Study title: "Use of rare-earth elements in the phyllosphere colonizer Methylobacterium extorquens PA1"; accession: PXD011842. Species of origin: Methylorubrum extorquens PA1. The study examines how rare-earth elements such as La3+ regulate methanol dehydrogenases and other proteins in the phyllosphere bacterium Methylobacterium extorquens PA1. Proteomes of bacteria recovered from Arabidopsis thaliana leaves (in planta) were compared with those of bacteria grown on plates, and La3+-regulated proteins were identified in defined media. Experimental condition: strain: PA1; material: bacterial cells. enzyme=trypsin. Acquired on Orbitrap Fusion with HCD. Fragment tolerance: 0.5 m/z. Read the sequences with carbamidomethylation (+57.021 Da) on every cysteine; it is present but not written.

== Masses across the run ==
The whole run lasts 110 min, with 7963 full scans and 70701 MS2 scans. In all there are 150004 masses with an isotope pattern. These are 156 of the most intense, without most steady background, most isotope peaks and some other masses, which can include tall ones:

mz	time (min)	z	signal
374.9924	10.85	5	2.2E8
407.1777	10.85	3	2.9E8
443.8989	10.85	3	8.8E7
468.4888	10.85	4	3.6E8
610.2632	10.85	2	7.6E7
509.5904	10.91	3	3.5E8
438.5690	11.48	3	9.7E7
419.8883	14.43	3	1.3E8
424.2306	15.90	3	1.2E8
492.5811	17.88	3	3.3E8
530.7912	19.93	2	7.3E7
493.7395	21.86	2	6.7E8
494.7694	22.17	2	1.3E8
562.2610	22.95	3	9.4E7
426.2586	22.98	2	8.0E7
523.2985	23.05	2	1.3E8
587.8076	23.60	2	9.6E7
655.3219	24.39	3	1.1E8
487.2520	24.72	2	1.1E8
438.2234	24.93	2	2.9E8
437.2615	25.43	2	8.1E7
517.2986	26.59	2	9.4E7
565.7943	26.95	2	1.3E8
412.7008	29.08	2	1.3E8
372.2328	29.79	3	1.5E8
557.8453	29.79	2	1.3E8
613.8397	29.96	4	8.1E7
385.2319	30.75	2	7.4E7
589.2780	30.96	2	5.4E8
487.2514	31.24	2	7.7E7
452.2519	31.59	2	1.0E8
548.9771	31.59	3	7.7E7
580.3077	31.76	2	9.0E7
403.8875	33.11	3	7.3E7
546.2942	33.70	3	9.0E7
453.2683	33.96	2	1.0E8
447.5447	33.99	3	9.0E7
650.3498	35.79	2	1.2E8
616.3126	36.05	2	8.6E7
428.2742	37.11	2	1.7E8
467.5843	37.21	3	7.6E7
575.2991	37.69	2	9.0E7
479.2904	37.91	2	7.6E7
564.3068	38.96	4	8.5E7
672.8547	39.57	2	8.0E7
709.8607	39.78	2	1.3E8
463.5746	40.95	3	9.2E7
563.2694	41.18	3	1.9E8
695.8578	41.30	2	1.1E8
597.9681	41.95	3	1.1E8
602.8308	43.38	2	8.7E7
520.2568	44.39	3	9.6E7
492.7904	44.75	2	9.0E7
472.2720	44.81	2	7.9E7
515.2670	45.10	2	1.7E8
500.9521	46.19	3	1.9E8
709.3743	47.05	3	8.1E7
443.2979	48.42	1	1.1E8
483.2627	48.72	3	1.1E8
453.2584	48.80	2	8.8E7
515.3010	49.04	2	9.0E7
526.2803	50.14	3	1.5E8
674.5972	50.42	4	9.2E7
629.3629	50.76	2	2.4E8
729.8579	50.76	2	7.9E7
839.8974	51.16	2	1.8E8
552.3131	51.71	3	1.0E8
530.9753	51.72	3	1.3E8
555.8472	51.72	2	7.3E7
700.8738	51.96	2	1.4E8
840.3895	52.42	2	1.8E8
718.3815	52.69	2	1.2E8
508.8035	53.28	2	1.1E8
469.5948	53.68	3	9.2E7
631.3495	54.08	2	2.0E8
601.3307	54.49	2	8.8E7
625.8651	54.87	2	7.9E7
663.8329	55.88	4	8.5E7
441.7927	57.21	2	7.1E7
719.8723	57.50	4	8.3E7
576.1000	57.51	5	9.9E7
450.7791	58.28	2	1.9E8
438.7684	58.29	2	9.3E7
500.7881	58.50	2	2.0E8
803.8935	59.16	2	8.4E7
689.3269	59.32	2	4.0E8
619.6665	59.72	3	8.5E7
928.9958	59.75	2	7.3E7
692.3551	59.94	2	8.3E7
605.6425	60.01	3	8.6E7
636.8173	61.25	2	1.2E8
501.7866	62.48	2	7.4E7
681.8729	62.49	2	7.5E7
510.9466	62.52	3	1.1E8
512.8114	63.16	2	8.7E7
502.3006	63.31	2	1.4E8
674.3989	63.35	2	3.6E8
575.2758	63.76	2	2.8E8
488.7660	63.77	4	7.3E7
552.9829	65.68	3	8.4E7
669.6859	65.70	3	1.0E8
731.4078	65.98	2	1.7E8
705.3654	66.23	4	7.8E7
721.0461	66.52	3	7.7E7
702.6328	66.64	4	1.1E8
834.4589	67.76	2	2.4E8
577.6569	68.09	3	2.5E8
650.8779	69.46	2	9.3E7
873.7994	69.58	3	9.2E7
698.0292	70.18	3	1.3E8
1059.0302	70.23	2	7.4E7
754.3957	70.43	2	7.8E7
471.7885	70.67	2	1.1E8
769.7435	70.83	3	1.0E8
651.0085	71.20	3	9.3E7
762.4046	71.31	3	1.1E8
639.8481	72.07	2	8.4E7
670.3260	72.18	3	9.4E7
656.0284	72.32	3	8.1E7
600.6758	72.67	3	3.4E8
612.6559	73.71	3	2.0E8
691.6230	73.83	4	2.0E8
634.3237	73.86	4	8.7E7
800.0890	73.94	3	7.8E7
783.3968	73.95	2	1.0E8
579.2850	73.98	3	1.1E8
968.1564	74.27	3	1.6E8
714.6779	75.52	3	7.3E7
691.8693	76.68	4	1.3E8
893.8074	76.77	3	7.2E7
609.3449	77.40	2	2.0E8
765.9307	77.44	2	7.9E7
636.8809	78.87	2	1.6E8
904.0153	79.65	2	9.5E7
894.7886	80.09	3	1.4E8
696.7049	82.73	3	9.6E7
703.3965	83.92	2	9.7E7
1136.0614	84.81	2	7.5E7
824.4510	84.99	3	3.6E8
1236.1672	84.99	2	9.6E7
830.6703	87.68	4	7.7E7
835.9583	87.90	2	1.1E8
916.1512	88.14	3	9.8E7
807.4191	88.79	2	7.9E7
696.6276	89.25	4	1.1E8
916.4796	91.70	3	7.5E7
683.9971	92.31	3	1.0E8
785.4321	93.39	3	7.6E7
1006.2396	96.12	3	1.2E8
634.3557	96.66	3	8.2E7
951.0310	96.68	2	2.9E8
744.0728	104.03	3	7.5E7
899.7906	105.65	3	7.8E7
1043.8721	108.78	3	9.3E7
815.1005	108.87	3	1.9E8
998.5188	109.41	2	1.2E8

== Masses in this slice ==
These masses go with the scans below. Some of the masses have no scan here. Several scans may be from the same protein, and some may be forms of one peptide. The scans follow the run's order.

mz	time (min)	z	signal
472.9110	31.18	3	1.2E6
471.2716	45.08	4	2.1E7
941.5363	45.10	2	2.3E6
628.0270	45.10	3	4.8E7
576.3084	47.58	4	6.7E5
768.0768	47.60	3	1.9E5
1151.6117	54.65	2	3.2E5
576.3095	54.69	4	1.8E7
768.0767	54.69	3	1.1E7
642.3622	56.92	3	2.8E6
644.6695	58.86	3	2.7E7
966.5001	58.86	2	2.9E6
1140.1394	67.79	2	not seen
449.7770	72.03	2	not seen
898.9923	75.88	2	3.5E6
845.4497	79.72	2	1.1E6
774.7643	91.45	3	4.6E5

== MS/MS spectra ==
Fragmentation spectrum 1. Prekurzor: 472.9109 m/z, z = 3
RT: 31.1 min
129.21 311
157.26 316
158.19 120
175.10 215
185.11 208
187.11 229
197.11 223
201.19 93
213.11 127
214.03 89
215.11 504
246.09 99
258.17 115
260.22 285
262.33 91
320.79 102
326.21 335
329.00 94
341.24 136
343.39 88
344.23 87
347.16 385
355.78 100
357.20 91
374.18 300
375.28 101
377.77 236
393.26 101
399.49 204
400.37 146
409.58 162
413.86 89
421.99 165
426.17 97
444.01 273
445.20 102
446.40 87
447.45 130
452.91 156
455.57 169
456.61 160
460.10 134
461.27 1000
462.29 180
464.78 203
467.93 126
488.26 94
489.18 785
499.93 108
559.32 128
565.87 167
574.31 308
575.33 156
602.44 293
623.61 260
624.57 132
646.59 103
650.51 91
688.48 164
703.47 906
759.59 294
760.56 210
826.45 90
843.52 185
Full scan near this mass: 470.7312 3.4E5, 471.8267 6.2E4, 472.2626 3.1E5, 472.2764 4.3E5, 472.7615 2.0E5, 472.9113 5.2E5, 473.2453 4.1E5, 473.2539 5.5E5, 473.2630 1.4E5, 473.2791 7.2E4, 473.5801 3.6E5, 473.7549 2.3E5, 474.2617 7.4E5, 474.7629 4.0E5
Sequence: (+43.01)-KDRVDDALNATR
Confidence in the match: 0.75
Alternative assignments: K(+43.01)DRVDDALNATR - 0.15
The peaks do not settle the modification site.
Annotation (best match):
129.21 311 ?
157.26 316 ?
158.19 120 ?
175.10 215 y1
185.11 208 ?
187.11 229 ?
197.11 223 ?
201.19 93 ?
213.11 127 ?
214.03 89 ?
215.11 504 ?
246.09 99 ?
258.17 115 y2-H2O or b6(3+)
260.22 285 ?
262.33 91 ?
320.79 102 ?
326.21 335 ?
329.00 94 ?
341.24 136 ?
343.39 88 ?
344.23 87 ?
347.16 385 y3
355.78 100 ?
357.20 91 ?
374.18 300 ?
375.28 101 ?
377.77 236 ?
393.26 101 ?
399.49 204 ?
400.37 146 ?
409.58 162 ?
413.86 89 ?
421.99 165 ?
426.17 97 b3-NH3
444.01 273 ?
445.20 102 ?
446.40 87 ?
447.45 130 ?
452.91 156 ?
455.57 169 ?
456.61 160 ?
460.10 134 ?
461.27 1000 y4
462.29 180 y4 13C
464.78 203 ?
467.93 126 ?
488.26 94 ?
489.18 785 ?
499.93 108 ?
559.32 128 ?
565.87 167 y10(2+)
574.31 308 y5
575.33 156 y5 13C
602.44 293 ?
623.61 260 y11(2+)
624.57 132 ?
646.59 103 ?
650.51 91 ?
688.48 164 ?
703.47 906 ?
759.59 294 ?
760.56 210 ?
826.45 90 ?
843.52 185 ?

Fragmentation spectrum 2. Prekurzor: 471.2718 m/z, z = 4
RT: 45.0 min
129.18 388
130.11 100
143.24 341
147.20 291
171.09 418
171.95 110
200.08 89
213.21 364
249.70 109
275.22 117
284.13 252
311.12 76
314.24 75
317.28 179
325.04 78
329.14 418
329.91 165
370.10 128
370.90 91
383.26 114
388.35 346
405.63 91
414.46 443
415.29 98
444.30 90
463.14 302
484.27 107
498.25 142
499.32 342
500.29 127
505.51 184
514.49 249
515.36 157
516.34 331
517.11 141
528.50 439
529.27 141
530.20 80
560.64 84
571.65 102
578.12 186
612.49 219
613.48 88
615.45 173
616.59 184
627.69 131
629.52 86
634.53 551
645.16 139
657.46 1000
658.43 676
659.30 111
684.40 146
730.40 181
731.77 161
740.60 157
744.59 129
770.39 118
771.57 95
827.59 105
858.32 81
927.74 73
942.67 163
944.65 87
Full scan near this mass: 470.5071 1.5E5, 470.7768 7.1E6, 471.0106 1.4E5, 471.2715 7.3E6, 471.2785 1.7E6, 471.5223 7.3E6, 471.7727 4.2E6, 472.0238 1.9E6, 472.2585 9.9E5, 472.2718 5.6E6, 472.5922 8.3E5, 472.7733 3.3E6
Sequence: KAVAELKSDIPDVQAGIK
Confidence in the match: 0.99
Annotation:
129.18 388 y1-H2O
130.11 100 ?
143.24 341 ?
147.20 291 y1
171.09 418 ?
171.95 110 ?
200.08 89 ?
213.21 364 ?
249.70 109 ?
275.22 117 ?
284.13 252 ?
311.12 76 ?
314.24 75 ?
317.28 179 y3
325.04 78 ?
329.14 418 ?
329.91 165 ?
370.10 128 ?
370.90 91 ?
383.26 114 ?
388.35 346 y4
405.63 91 ?
414.46 443 b8(2+) or y8(2+)
415.29 98 ?
444.30 90 ?
463.14 302 ?
484.27 107 ?
498.25 142 ?
499.32 342 b5
500.29 127 b5 13C
505.51 184 ?
514.49 249 ?
515.36 157 ?
516.34 331 y5
517.11 141 ?
528.50 439 y10(2+) or b10(2+)
529.27 141 ?
530.20 80 ?
560.64 84 ?
571.65 102 ?
578.12 186 ?
612.49 219 b6
613.48 88 b6 13C
615.45 173 y6
616.59 184 ?
627.69 131 ?
629.52 86 ?
634.53 551 b12(2+)
645.16 139 ?
657.46 1000 ?
658.43 676 ?
659.30 111 ?
684.40 146 ?
730.40 181 y7
731.77 161 ?
740.60 157 b7
744.59 129 ?
770.39 118 ?
771.57 95 ?
827.59 105 b8 or y8
858.32 81 ?
927.74 73 ?
942.67 163 b9
944.65 87 ?

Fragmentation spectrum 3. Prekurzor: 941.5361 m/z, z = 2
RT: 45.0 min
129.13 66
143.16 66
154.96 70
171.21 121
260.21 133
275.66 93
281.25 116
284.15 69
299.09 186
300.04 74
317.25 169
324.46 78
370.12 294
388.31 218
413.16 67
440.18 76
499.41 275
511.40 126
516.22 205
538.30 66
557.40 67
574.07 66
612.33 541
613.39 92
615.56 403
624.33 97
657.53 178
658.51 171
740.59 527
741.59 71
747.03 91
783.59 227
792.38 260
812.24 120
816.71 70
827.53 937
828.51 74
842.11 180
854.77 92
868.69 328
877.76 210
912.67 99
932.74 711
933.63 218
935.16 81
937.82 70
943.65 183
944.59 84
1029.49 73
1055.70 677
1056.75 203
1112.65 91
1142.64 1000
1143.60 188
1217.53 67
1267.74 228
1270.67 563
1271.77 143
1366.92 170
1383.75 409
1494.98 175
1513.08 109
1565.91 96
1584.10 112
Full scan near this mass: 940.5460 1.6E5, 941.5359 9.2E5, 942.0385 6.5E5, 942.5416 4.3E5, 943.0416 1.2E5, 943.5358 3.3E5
Same neutral mass as scan 2, at another charge and at about the same time. Recurring here: that scan's b5, b6, b7, y3, y4, y5 and y6.
Sequence: KAVAELKSDIPDVQAGIK
Confidence in the match: 0.99
Annotation:
129.13 66 y1-H2O
143.16 66 ?
154.96 70 ?
171.21 121 ?
260.21 133 y2
275.66 93 ?
281.25 116 b3-H2O
284.15 69 ?
299.09 186 b3
300.04 74 ?
317.25 169 y3
324.46 78 ?
370.12 294 b4
388.31 218 y4
413.16 67 ?
440.18 76 ?
499.41 275 b5
511.40 126 ?
516.22 205 y5
538.30 66 ?
557.40 67 ?
574.07 66 ?
612.33 541 b6
613.39 92 b6 13C
615.56 403 y6
624.33 97 ?
657.53 178 ?
658.51 171 ?
740.59 527 b7
741.59 71 b7 13C
747.03 91 ?
783.59 227 b15(2+) or y15-H2O(2+)
792.38 260 y15(2+)
812.24 120 b16(2+)
816.71 70 ?
827.53 937 y8 or b8
828.51 74 ?
842.11 180 y16(2+)
854.77 92 ?
868.69 328 b17(2+) or y17-H2O(2+)
877.76 210 y17(2+)
912.67 99 ?
932.74 711 precursor-H2O(2+)
933.63 218 ?
935.16 81 ?
937.82 70 ?
943.65 183 ?
944.59 84 ?
1029.49 73 ?
1055.70 677 y10 or b10
1056.75 203 ?
1112.65 91 ?
1142.64 1000 y11
1143.60 188 y11 13C
1217.53 67 ?
1267.74 228 b12
1270.67 563 y12
1271.77 143 y12 13C
1366.92 170 b13
1383.75 409 y13
1494.98 175 b14
1513.08 109 y14
1565.91 96 b15
1584.10 112 y15

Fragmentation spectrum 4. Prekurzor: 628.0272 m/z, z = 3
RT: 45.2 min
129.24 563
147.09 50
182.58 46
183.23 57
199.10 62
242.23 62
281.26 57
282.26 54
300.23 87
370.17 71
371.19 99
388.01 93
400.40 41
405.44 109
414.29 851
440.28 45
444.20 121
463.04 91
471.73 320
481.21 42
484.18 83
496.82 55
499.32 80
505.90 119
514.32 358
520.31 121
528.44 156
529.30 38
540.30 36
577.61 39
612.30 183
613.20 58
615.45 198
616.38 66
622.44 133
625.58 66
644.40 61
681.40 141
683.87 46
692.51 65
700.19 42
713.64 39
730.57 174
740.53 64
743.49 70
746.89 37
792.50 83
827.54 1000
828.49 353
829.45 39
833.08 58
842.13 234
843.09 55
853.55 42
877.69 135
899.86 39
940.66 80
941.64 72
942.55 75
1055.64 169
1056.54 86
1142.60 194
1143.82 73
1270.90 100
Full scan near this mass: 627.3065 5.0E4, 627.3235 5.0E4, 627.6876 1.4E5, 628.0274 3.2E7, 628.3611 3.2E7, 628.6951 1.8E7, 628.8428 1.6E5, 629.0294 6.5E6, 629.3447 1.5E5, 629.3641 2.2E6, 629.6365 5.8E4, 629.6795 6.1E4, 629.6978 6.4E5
The same neutral mass as scan 2, in a different charge state and at about the same time. The peaks in common include scan 2's b6, b7, b9, y1, y6 and y7.
Sequence: KAVAELKSDIPDVQAGIK
Confidence in the match: 0.99
Annotation:
129.24 563 y1-H2O
147.09 50 y1
182.58 46 ?
183.23 57 b2-NH3
199.10 62 ?
242.23 62 y2-H2O
281.26 57 b3-H2O
282.26 54 ?
300.23 87 y3-NH3
370.17 71 ?
371.19 99 y4-NH3 or b7(2+)
388.01 93 ?
400.40 41 ?
405.44 109 b8-H2O(2+) or y8-H2O(2+)
414.29 851 b8(2+) or y8(2+)
440.28 45 ?
444.20 121 ?
463.04 91 b9-H2O(2+)
471.73 320 b9(2+)
481.21 42 ?
484.18 83 ?
496.82 55 ?
499.32 80 ?
505.90 119 ?
514.32 358 ?
520.31 121 ?
528.44 156 y10(2+) or b10(2+)
529.30 38 ?
540.30 36 ?
577.61 39 ?
612.30 183 b6
613.20 58 b6 13C
615.45 198 y6
616.38 66 y6 13C
622.44 133 precursor-H2O(3+)
625.58 66 b12-H2O(2+)
644.40 61 ?
681.40 141 ?
683.87 46 ?
692.51 65 y13(2+)
700.19 42 ?
713.64 39 ?
730.57 174 y7
740.53 64 b7
743.49 70 ?
746.89 37 ?
792.50 83 y15(2+)
827.54 1000 y8 or b8
828.49 353 ?
829.45 39 ?
833.08 58 y16-H2O(2+)
842.13 234 y16(2+)
843.09 55 ?
853.55 42 ?
877.69 135 y17(2+)
899.86 39 ?
940.66 80 y9
941.64 72 ?
942.55 75 b9
1055.64 169 y10 or b10
1056.54 86 ?
1142.60 194 y11
1143.82 73 ?
1270.90 100 y12

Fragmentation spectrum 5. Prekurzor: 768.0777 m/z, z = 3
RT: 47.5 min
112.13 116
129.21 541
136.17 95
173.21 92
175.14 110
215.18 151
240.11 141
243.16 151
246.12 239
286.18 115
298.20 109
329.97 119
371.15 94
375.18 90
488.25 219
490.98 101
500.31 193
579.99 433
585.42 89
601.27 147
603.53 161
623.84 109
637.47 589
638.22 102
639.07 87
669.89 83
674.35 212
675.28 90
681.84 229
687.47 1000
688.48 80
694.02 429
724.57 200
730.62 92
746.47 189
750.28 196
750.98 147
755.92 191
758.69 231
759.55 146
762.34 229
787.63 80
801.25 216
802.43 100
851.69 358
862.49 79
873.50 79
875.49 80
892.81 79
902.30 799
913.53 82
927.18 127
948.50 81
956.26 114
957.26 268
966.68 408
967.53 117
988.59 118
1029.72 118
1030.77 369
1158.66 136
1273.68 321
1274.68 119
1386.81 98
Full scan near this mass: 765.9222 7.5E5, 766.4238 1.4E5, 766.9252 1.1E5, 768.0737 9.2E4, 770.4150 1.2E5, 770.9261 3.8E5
Sequence: IEKETTTIIDGLGEKADIEAR
Confidence in the match: 0.99
Annotation:
112.13 116 ?
129.21 541 ?
136.17 95 ?
173.21 92 ?
175.14 110 y1
215.18 151 a2
240.11 141 ?
243.16 151 b2
246.12 239 y2
286.18 115 ?
298.20 109 ?
329.97 119 ?
371.15 94 b3
375.18 90 y3
488.25 219 y4
490.98 101 ?
500.31 193 b4
579.99 433 y11(2+)
585.42 89 ?
601.27 147 b5 or b11(2+)
603.53 161 ?
623.84 109 ?
637.47 589 y12(2+)
638.22 102 ?
639.07 87 ?
669.89 83 ?
674.35 212 y6
675.28 90 y6 13C
681.84 229 ?
687.47 1000 y19(3+)
688.48 80 ?
694.02 429 y13(2+)
724.57 200 ?
730.62 92 y20(3+)
746.47 189 ?
750.28 196 ?
750.98 147 ?
755.92 191 ?
758.69 231 ?
759.55 146 ?
762.34 229 precursor-H2O(3+)
787.63 80 ?
801.25 216 y15(2+)
802.43 100 y7
851.69 358 y16(2+)
862.49 79 ?
873.50 79 ?
875.49 80 ?
892.81 79 y17-H2O(2+)
902.30 799 y17(2+)
913.53 82 y8-H2O
927.18 127 ?
948.50 81 ?
956.26 114 ?
957.26 268 ?
966.68 408 y18(2+)
967.53 117 ?
988.59 118 y9
1029.72 118 ?
1030.77 369 y19(2+)
1158.66 136 y11
1273.68 321 y12
1274.68 119 y12 13C
1386.81 98 y13

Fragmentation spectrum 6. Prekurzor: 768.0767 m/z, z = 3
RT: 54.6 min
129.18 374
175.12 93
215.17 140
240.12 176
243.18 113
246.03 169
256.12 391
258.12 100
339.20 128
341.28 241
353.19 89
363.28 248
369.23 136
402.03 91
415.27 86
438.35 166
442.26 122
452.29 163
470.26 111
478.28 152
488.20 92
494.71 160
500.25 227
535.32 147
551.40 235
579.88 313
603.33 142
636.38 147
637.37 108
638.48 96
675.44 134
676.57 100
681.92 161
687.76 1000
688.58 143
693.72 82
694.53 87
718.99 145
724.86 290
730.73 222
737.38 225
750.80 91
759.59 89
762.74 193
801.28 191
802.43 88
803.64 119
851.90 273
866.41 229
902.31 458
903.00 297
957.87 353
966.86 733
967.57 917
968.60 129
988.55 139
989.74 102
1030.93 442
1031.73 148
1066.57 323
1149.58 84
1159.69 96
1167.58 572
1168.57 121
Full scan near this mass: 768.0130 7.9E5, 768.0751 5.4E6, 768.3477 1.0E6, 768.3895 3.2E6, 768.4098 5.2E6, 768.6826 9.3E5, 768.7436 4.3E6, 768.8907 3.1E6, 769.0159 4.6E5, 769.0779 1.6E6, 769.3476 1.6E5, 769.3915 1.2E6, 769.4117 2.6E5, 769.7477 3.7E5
The same precursor as scan 5, but 7 min later. The peaks in common include that scan's y11(2+), y13(2+), y15(2+), y16(2+), y17(2+), y18(2+), y19(2+) and y19(3+).
Sequence: IEKETTTIIDGLGEKADIEAR
Confidence in the match: 0.99
Annotation:
129.18 374 ?
175.12 93 y1
215.17 140 a2
240.12 176 ?
243.18 113 b2
246.03 169 y2
256.12 391 ?
258.12 100 ?
339.20 128 ?
341.28 241 ?
353.19 89 b3-H2O
363.28 248 ?
369.23 136 ?
402.03 91 ?
415.27 86 ?
438.35 166 ?
442.26 122 ?
452.29 163 ?
470.26 111 y4-H2O
478.28 152 ?
488.20 92 y4
494.71 160 y9(2+) or y14-H2O(3+)
500.25 227 b4
535.32 147 ?
551.40 235 y10(2+)
579.88 313 y11(2+)
603.33 142 y5
636.38 147 ?
637.37 108 ?
638.48 96 ?
675.44 134 ?
676.57 100 ?
681.92 161 ?
687.76 1000 y19(3+)
688.58 143 ?
693.72 82 y13(2+)
694.53 87 ?
718.99 145 ?
724.86 290 ?
730.73 222 ?
737.38 225 ?
750.80 91 b14(2+) or y14(2+)
759.59 89 ?
762.74 193 ?
801.28 191 y15(2+)
802.43 88 ?
803.64 119 ?
851.90 273 y16(2+)
866.41 229 ?
902.31 458 y17(2+)
903.00 297 ?
957.87 353 ?
966.86 733 y18(2+)
967.57 917 ?
968.60 129 ?
988.55 139 y9
989.74 102 y9 13C
1030.93 442 y19(2+)
1031.73 148 ?
1066.57 323 ?
1149.58 84 ?
1159.69 96 ?
1167.58 572 ?
1168.57 121 ?

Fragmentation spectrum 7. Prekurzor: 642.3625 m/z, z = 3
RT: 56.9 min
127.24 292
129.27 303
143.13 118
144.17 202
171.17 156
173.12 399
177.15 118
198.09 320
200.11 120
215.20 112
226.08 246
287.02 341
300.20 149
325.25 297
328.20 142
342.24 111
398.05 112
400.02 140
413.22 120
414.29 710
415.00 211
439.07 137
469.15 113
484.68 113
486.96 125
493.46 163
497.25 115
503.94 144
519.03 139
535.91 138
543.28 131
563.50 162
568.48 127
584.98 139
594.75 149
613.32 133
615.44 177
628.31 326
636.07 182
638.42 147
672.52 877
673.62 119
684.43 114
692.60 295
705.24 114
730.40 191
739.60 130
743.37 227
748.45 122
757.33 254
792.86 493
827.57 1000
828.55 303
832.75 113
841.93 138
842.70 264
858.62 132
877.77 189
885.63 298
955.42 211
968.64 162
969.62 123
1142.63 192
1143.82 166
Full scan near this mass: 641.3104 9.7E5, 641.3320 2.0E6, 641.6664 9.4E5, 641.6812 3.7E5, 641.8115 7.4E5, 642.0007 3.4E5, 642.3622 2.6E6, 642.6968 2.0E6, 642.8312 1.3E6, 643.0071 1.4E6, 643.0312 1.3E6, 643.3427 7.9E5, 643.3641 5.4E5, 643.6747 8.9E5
Sequence: (+43.01)-KAVAELKSDIPDVQAGIK
Confidence in the match: 0.40
Alternative assignments: K(+43.01)AVAELKSDIPDVQAGIK - 0.30
The peaks do not settle the modification site.
Annotation (best match):
127.24 292 ?
129.27 303 y1-H2O
143.13 118 ?
144.17 202 a1
171.17 156 ?
173.12 399 ?
177.15 118 ?
198.09 320 ?
200.11 120 ?
215.20 112 a2
226.08 246 b2-NH3
287.02 341 ?
300.20 149 y3-NH3
325.25 297 b3-NH3
328.20 142 b6(2+)
342.24 111 b3
398.05 112 ?
400.02 140 ?
413.22 120 b4
414.29 710 y8(2+)
415.00 211 ?
439.07 137 ?
469.15 113 ?
484.68 113 ?
486.96 125 ?
493.46 163 b9(2+)
497.25 115 ?
503.94 144 ?
519.03 139 ?
535.91 138 ?
543.28 131 ?
563.50 162 ?
568.48 127 ?
584.98 139 ?
594.75 149 ?
613.32 133 ?
615.44 177 y6
628.31 326 ?
636.07 182 y12(2+)
638.42 147 b6-NH3
672.52 877 ?
673.62 119 ?
684.43 114 ?
692.60 295 y13(2+)
705.24 114 ?
730.40 191 y7
739.60 130 ?
743.37 227 ?
748.45 122 ?
757.33 254 y14(2+)
792.86 493 y15(2+)
827.57 1000 y8
828.55 303 y8 13C
832.75 113 ?
841.93 138 y16(2+)
842.70 264 ?
858.62 132 ?
877.77 189 y17(2+)
885.63 298 ?
955.42 211 ?
968.64 162 ?
969.62 123 ?
1142.63 192 y11
1143.82 166 y11 13C

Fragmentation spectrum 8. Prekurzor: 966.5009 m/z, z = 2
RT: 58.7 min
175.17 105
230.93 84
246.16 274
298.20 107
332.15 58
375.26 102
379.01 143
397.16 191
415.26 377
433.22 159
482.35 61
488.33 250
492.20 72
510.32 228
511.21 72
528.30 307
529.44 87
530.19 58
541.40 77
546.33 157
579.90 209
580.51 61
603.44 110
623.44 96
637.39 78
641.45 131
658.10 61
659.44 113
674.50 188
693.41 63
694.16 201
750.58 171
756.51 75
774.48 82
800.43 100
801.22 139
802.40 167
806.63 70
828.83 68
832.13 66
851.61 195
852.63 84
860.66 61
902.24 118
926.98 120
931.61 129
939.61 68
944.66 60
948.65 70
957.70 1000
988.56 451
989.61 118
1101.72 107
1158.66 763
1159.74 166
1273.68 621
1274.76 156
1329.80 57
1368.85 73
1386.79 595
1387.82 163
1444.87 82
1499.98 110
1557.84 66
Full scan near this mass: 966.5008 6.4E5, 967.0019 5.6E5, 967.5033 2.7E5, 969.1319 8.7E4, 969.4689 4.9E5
Compared with scan 6, the neutral mass is about 370.22 Da lighter. Recurring here: scan 6's y4, y5, y9, y11(2+), y13(2+), y15(2+), y16(2+) and y17(2+).
Sequence: ETTTIIDGLGEKADIEAR
Confidence in the match: 0.99
Annotation:
175.17 105 y1
230.93 84 ?
246.16 274 y2
298.20 107 ?
332.15 58 b3
375.26 102 y3
379.01 143 ?
397.16 191 ?
415.26 377 b4-H2O
433.22 159 b4
482.35 61 ?
488.33 250 y4
492.20 72 ?
510.32 228 ?
511.21 72 ?
528.30 307 b5-H2O
529.44 87 b5-H2O 13C
530.19 58 ?
541.40 77 ?
546.33 157 b5
579.90 209 y11(2+)
580.51 61 ?
603.44 110 y5
623.44 96 ?
637.39 78 y12(2+)
641.45 131 b6-H2O
658.10 61 ?
659.44 113 b6
674.50 188 y6
693.41 63 ?
694.16 201 y13(2+)
750.58 171 y14(2+)
756.51 75 b7-H2O
774.48 82 b7
800.43 100 ?
801.22 139 y15(2+)
802.40 167 y7
806.63 70 ?
828.83 68 ?
832.13 66 ?
851.61 195 y16(2+)
852.63 84 ?
860.66 61 ?
902.24 118 y17(2+)
926.98 120 ?
931.61 129 y8
939.61 68 ?
944.66 60 b9
948.65 70 ?
957.70 1000 precursor-H2O(2+)
988.56 451 y9
989.61 118 y9 13C
1101.72 107 y10
1158.66 763 y11
1159.74 166 y11 13C
1273.68 621 y12
1274.76 156 y12 13C
1329.80 57 b13
1368.85 73 y13-H2O
1386.79 595 y13
1387.82 163 y13 13C
1444.87 82 b14
1499.98 110 y14
1557.84 66 b15

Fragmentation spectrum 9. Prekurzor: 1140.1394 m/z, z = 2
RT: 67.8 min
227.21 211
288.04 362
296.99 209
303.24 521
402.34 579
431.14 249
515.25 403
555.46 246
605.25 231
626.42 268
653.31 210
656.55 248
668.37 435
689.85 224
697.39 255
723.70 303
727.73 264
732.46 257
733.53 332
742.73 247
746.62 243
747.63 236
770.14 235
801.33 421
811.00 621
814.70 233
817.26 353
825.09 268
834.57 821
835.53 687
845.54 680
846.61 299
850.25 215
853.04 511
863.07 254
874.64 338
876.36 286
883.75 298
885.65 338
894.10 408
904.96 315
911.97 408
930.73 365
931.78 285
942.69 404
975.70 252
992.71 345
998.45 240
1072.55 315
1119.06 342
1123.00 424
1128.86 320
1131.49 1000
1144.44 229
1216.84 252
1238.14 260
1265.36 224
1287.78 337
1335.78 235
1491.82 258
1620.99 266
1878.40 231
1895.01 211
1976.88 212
Sequence: ALEAPIRQIASNAGVEGSIVVGK
Confidence in the match: 0.90
Annotation:
227.21 211 ?
288.04 362 ?
296.99 209 ?
303.24 521 y3
402.34 579 y4
431.14 249 ?
515.25 403 y5
555.46 246 ?
605.25 231 ?
626.42 268 ?
653.31 210 ?
656.55 248 ?
668.37 435 b13(2+)
689.85 224 ?
697.39 255 ?
723.70 303 ?
727.73 264 ?
732.46 257 ?
733.53 332 b7-H2O
742.73 247 ?
746.62 243 b15(2+)
747.63 236 ?
770.14 235 ?
801.33 421 ?
811.00 621 b16(2+)
814.70 233 ?
817.26 353 ?
825.09 268 ?
834.57 821 ?
835.53 687 ?
845.54 680 ?
846.61 299 ?
850.25 215 ?
853.04 511 ?
863.07 254 ?
874.64 338 ?
876.36 286 ?
883.75 298 ?
885.65 338 ?
894.10 408 ?
904.96 315 ?
911.97 408 ?
930.73 365 ?
931.78 285 ?
942.69 404 ?
975.70 252 b9-NH3
992.71 345 b9
998.45 240 ?
1072.55 315 ?
1119.06 342 ?
1123.00 424 ?
1128.86 320 ?
1131.49 1000 precursor-H2O(2+)
1144.44 229 ?
1216.84 252 y13
1238.14 260 ?
1265.36 224 ?
1287.78 337 y14
1335.78 235 b13
1491.82 258 b15
1620.99 266 b16
1878.40 231 ?
1895.01 211 y19
1976.88 212 ?

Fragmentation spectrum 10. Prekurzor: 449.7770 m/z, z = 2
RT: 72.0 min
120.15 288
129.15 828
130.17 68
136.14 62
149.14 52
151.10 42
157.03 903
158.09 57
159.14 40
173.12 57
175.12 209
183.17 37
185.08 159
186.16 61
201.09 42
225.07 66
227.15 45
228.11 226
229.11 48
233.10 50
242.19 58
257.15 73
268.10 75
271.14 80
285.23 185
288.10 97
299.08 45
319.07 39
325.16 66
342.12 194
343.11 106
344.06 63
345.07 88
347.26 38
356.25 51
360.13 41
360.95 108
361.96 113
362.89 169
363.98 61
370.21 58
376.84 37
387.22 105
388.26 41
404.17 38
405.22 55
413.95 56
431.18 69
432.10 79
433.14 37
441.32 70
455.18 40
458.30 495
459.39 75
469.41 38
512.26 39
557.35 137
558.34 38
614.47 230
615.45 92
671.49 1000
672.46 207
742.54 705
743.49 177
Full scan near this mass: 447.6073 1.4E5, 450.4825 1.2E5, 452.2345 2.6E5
Sequence: (+43.01)-LAGGVAVIR
Confidence in the match: 0.90
Annotation:
120.15 288 ?
129.15 828 a1
130.17 68 ?
136.14 62 ?
149.14 52 ?
151.10 42 ?
157.03 903 b1
158.09 57 ?
159.14 40 ?
173.12 57 ?
175.12 209 y1
183.17 37 ?
185.08 159 ?
186.16 61 ?
201.09 42 ?
225.07 66 ?
227.15 45 ?
228.11 226 b2
229.11 48 ?
233.10 50 ?
242.19 58 ?
257.15 73 a3
268.10 75 ?
271.14 80 y2-NH3
285.23 185 b3
288.10 97 y2
299.08 45 ?
319.07 39 ?
325.16 66 ?
342.12 194 b4
343.11 106 ?
344.06 63 ?
345.07 88 ?
347.26 38 ?
356.25 51 ?
360.13 41 ?
360.95 108 ?
361.96 113 ?
362.89 169 ?
363.98 61 ?
370.21 58 y3-NH3
376.84 37 ?
387.22 105 y3
388.26 41 ?
404.17 38 ?
405.22 55 ?
413.95 56 ?
431.18 69 ?
432.10 79 ?
433.14 37 ?
441.32 70 ?
455.18 40 ?
458.30 495 y4
459.39 75 y4 13C
469.41 38 ?
512.26 39 b6
557.35 137 y5
558.34 38 y5 13C
614.47 230 y6
615.45 92 y6 13C
671.49 1000 y7
672.46 207 y7 13C
742.54 705 y8
743.49 177 y8 13C

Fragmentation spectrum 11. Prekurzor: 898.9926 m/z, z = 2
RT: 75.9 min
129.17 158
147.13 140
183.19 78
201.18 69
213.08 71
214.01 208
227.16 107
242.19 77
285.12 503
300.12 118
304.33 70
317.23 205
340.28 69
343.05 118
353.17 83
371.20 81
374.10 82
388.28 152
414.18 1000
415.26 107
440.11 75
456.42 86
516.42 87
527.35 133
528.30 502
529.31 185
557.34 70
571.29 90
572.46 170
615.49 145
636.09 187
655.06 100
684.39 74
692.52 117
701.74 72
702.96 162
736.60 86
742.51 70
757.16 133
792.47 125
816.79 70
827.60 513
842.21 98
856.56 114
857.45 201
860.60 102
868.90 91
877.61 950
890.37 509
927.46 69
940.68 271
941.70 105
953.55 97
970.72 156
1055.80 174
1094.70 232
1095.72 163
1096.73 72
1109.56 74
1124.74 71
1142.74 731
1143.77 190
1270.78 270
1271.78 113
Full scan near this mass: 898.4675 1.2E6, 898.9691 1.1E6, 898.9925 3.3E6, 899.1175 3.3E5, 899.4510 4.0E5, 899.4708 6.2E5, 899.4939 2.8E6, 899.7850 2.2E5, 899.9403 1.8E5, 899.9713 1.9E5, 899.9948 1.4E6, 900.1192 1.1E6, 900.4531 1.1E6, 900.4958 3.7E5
Compared with scan 3, the neutral mass is about 85.09 Da lighter. The peaks in common include that scan's y3, y4, y5, y6, y11, y12, y15(2+) and y16(2+). Shifted by that mass: that scan's b3 to 214.01 (b2 here), b4 to 285.12 (b3 here), b5 to 414.18 (b4 here), b6 to 527.35 (b5 here).
Sequence: (+43.01)-AVAELKSDIPDVQAGIK
Confidence in the match: 0.90
Annotation:
129.17 158 y1-H2O
147.13 140 y1
183.19 78 ?
201.18 69 ?
213.08 71 ?
214.01 208 b2
227.16 107 ?
242.19 77 y2-H2O
285.12 503 b3
300.12 118 ?
304.33 70 ?
317.23 205 y3
340.28 69 ?
343.05 118 ?
353.17 83 ?
371.20 81 y4-NH3
374.10 82 ?
388.28 152 y4
414.18 1000 b4
415.26 107 b4 13C
440.11 75 ?
456.42 86 ?
516.42 87 y5
527.35 133 b5
528.30 502 y10(2+)
529.31 185 ?
557.34 70 ?
571.29 90 ?
572.46 170 ?
615.49 145 y6
636.09 187 y12(2+)
655.06 100 ?
684.39 74 ?
692.52 117 y13(2+)
701.74 72 ?
702.96 162 ?
736.60 86 ?
742.51 70 b7
757.16 133 y14(2+)
792.47 125 y15(2+)
816.79 70 ?
827.60 513 y8
842.21 98 y16(2+)
856.56 114 ?
857.45 201 b8
860.60 102 ?
868.90 91 ?
877.61 950 ?
890.37 509 precursor-H2O(2+)
927.46 69 ?
940.68 271 y9
941.70 105 y9 13C
953.55 97 b9-NH3
970.72 156 b9
1055.80 174 y10
1094.70 232 ?
1095.72 163 ?
1096.73 72 ?
1109.56 74 ?
1124.74 71 y11-H2O
1142.74 731 y11
1143.77 190 y11 13C
1270.78 270 y12
1271.78 113 y12 13C

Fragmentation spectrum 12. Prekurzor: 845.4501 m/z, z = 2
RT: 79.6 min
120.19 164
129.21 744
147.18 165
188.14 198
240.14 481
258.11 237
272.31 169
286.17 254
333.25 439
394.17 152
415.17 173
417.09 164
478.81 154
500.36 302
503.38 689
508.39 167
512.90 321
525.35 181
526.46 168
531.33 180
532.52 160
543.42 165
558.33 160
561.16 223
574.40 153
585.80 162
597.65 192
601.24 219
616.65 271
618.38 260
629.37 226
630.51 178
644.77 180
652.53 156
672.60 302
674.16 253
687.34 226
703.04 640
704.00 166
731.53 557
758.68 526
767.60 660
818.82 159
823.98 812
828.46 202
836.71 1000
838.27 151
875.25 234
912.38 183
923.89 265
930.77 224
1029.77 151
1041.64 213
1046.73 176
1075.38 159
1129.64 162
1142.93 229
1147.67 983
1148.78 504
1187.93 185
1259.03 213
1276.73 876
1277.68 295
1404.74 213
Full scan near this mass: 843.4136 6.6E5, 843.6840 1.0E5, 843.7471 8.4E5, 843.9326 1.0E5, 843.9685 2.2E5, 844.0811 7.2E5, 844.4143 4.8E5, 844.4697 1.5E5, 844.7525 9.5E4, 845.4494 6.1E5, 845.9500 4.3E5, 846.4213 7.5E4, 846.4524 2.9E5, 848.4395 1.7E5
Sequence: (+43.01)-IEKETTTIIDGLGEK
Confidence in the match: 0.75
Annotation:
120.19 164 ?
129.21 744 a1
147.18 165 y1
188.14 198 ?
240.14 481 ?
258.11 237 a2 or y2-H2O
272.31 169 ?
286.17 254 b2
333.25 439 y3
394.17 152 ?
415.17 173 ?
417.09 164 ?
478.81 154 ?
500.36 302 ?
503.38 689 y5
508.39 167 ?
512.90 321 ?
525.35 181 b4-H2O
526.46 168 ?
531.33 180 ?
532.52 160 ?
543.42 165 b4
558.33 160 ?
561.16 223 ?
574.40 153 y11(2+)
585.80 162 ?
597.65 192 ?
601.24 219 ?
616.65 271 ?
618.38 260 y6
629.37 226 ?
630.51 178 ?
644.77 180 ?
652.53 156 ?
672.60 302 ?
674.16 253 ?
687.34 226 ?
703.04 640 y13(2+)
704.00 166 ?
731.53 557 y7
758.68 526 ?
767.60 660 y14(2+)
818.82 159 ?
823.98 812 ?
828.46 202 b7-H2O
836.71 1000 precursor-H2O(2+)
838.27 151 ?
875.25 234 ?
912.38 183 ?
923.89 265 ?
930.77 224 ?
1029.77 151 ?
1041.64 213 ?
1046.73 176 y10
1075.38 159 ?
1129.64 162 y11-H2O
1142.93 229 ?
1147.67 983 y11
1148.78 504 y11 13C
1187.93 185 ?
1259.03 213 ?
1276.73 876 y12
1277.68 295 y12 13C
1404.74 213 y13

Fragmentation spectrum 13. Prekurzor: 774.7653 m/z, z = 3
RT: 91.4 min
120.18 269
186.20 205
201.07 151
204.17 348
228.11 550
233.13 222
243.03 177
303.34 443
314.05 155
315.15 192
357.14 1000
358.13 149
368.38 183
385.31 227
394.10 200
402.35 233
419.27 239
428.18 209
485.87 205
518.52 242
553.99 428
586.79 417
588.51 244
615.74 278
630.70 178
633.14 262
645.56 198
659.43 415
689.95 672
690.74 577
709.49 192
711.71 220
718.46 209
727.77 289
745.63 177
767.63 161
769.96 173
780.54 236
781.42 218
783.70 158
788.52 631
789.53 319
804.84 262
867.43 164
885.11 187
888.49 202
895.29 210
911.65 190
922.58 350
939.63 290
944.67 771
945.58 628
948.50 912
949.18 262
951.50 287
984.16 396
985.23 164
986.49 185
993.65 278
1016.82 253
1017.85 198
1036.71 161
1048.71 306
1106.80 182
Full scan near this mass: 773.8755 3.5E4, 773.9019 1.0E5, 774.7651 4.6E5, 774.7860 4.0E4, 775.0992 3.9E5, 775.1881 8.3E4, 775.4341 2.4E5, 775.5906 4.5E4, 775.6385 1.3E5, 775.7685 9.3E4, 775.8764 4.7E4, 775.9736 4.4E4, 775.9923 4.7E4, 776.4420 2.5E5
Relative to scan 9, this peptide measures about 43.01 Da heavier. Shared peaks include scan 9's y3 and y4. Moved by the same mass, divided by the ion's charge: scan 9's b13(2+) to 689.95.
Sequence: (+43.01)-ALEAPIRQIASNAGVEGSIVVGK
Confidence in the match: 0.85
Annotation:
120.18 269 ?
186.20 205 y2-H2O
201.07 151 ?
204.17 348 y2
228.11 550 b2
233.13 222 ?
243.03 177 ?
303.34 443 y3
314.05 155 ?
315.15 192 ?
357.14 1000 b3
358.13 149 b3 13C
368.38 183 ?
385.31 227 y4-NH3
394.10 200 ?
402.35 233 y4
419.27 239 ?
428.18 209 b4
485.87 205 ?
518.52 242 b9(2+)
553.99 428 b10(2+)
586.79 417 ?
588.51 244 b11-H2O(2+)
615.74 278 ?
630.70 178 ?
633.14 262 ?
645.56 198 b12-H2O(2+)
659.43 415 y7
689.95 672 b13(2+)
690.74 577 ?
709.49 192 b14-H2O(2+)
711.71 220 ?
718.46 209 b14(2+)
727.77 289 ?
745.63 177 ?
767.63 161 ?
769.96 173 ?
780.54 236 ?
781.42 218 ?
783.70 158 ?
788.52 631 y8
789.53 319 y8 13C
804.84 262 ?
867.43 164 ?
885.11 187 ?
888.49 202 ?
895.29 210 ?
911.65 190 ?
922.58 350 b8
939.63 290 ?
944.67 771 y10
945.58 628 ?
948.50 912 y19(2+)
949.18 262 ?
951.50 287 ?
984.16 396 ?
985.23 164 ?
986.49 185 ?
993.65 278 ?
1016.82 253 ?
1017.85 198 ?
1036.71 161 ?
1048.71 306 ?
1106.80 182 b10

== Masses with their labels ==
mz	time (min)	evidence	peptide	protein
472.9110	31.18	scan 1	(+43.01)-KDRVDDALNATR (site uncertain)	groEL
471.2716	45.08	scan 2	KAVAELKSDIPDVQAGIK	groEL
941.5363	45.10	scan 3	KAVAELKSDIPDVQAGIK	groEL
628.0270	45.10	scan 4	KAVAELKSDIPDVQAGIK	groEL
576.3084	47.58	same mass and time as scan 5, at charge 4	IEKETTTIIDGLGEKADIEAR	groEL
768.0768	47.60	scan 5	IEKETTTIIDGLGEKADIEAR	groEL
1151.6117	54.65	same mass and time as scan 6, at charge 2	IEKETTTIIDGLGEKADIEAR	groEL
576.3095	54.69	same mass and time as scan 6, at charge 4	IEKETTTIIDGLGEKADIEAR	groEL
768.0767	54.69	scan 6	IEKETTTIIDGLGEKADIEAR	groEL
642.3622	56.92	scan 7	(+43.01)-KAVAELKSDIPDVQAGIK (only a guess)	groEL, if the peptide is right
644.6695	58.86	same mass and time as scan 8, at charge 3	ETTTIIDGLGEKADIEAR	groEL
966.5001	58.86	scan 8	ETTTIIDGLGEKADIEAR	groEL
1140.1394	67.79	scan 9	ALEAPIRQIASNAGVEGSIVVGK	groEL
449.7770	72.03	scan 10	(+43.01)-LAGGVAVIR	groEL
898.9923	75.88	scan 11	(+43.01)-AVAELKSDIPDVQAGIK	groEL
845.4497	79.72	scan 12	(+43.01)-IEKETTTIIDGLGEK (uncertain)	groEL, if the peptide is right
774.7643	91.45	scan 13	(+43.01)-ALEAPIRQIASNAGVEGSIVVGK	groEL

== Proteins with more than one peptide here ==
- Scans 1, 2, 3, 4, 5, 6, 8, 9, 10, 11 and 13: 7 peptides of Chaperonin GroEL (groEL, A0A1S1NYT7, Methylorubrum extorquens). These scans cover residues 325-345, 372-380, 393-404, 424-441 and 446-468 of its 546 residues. Scans 7 and 12 may belong here too.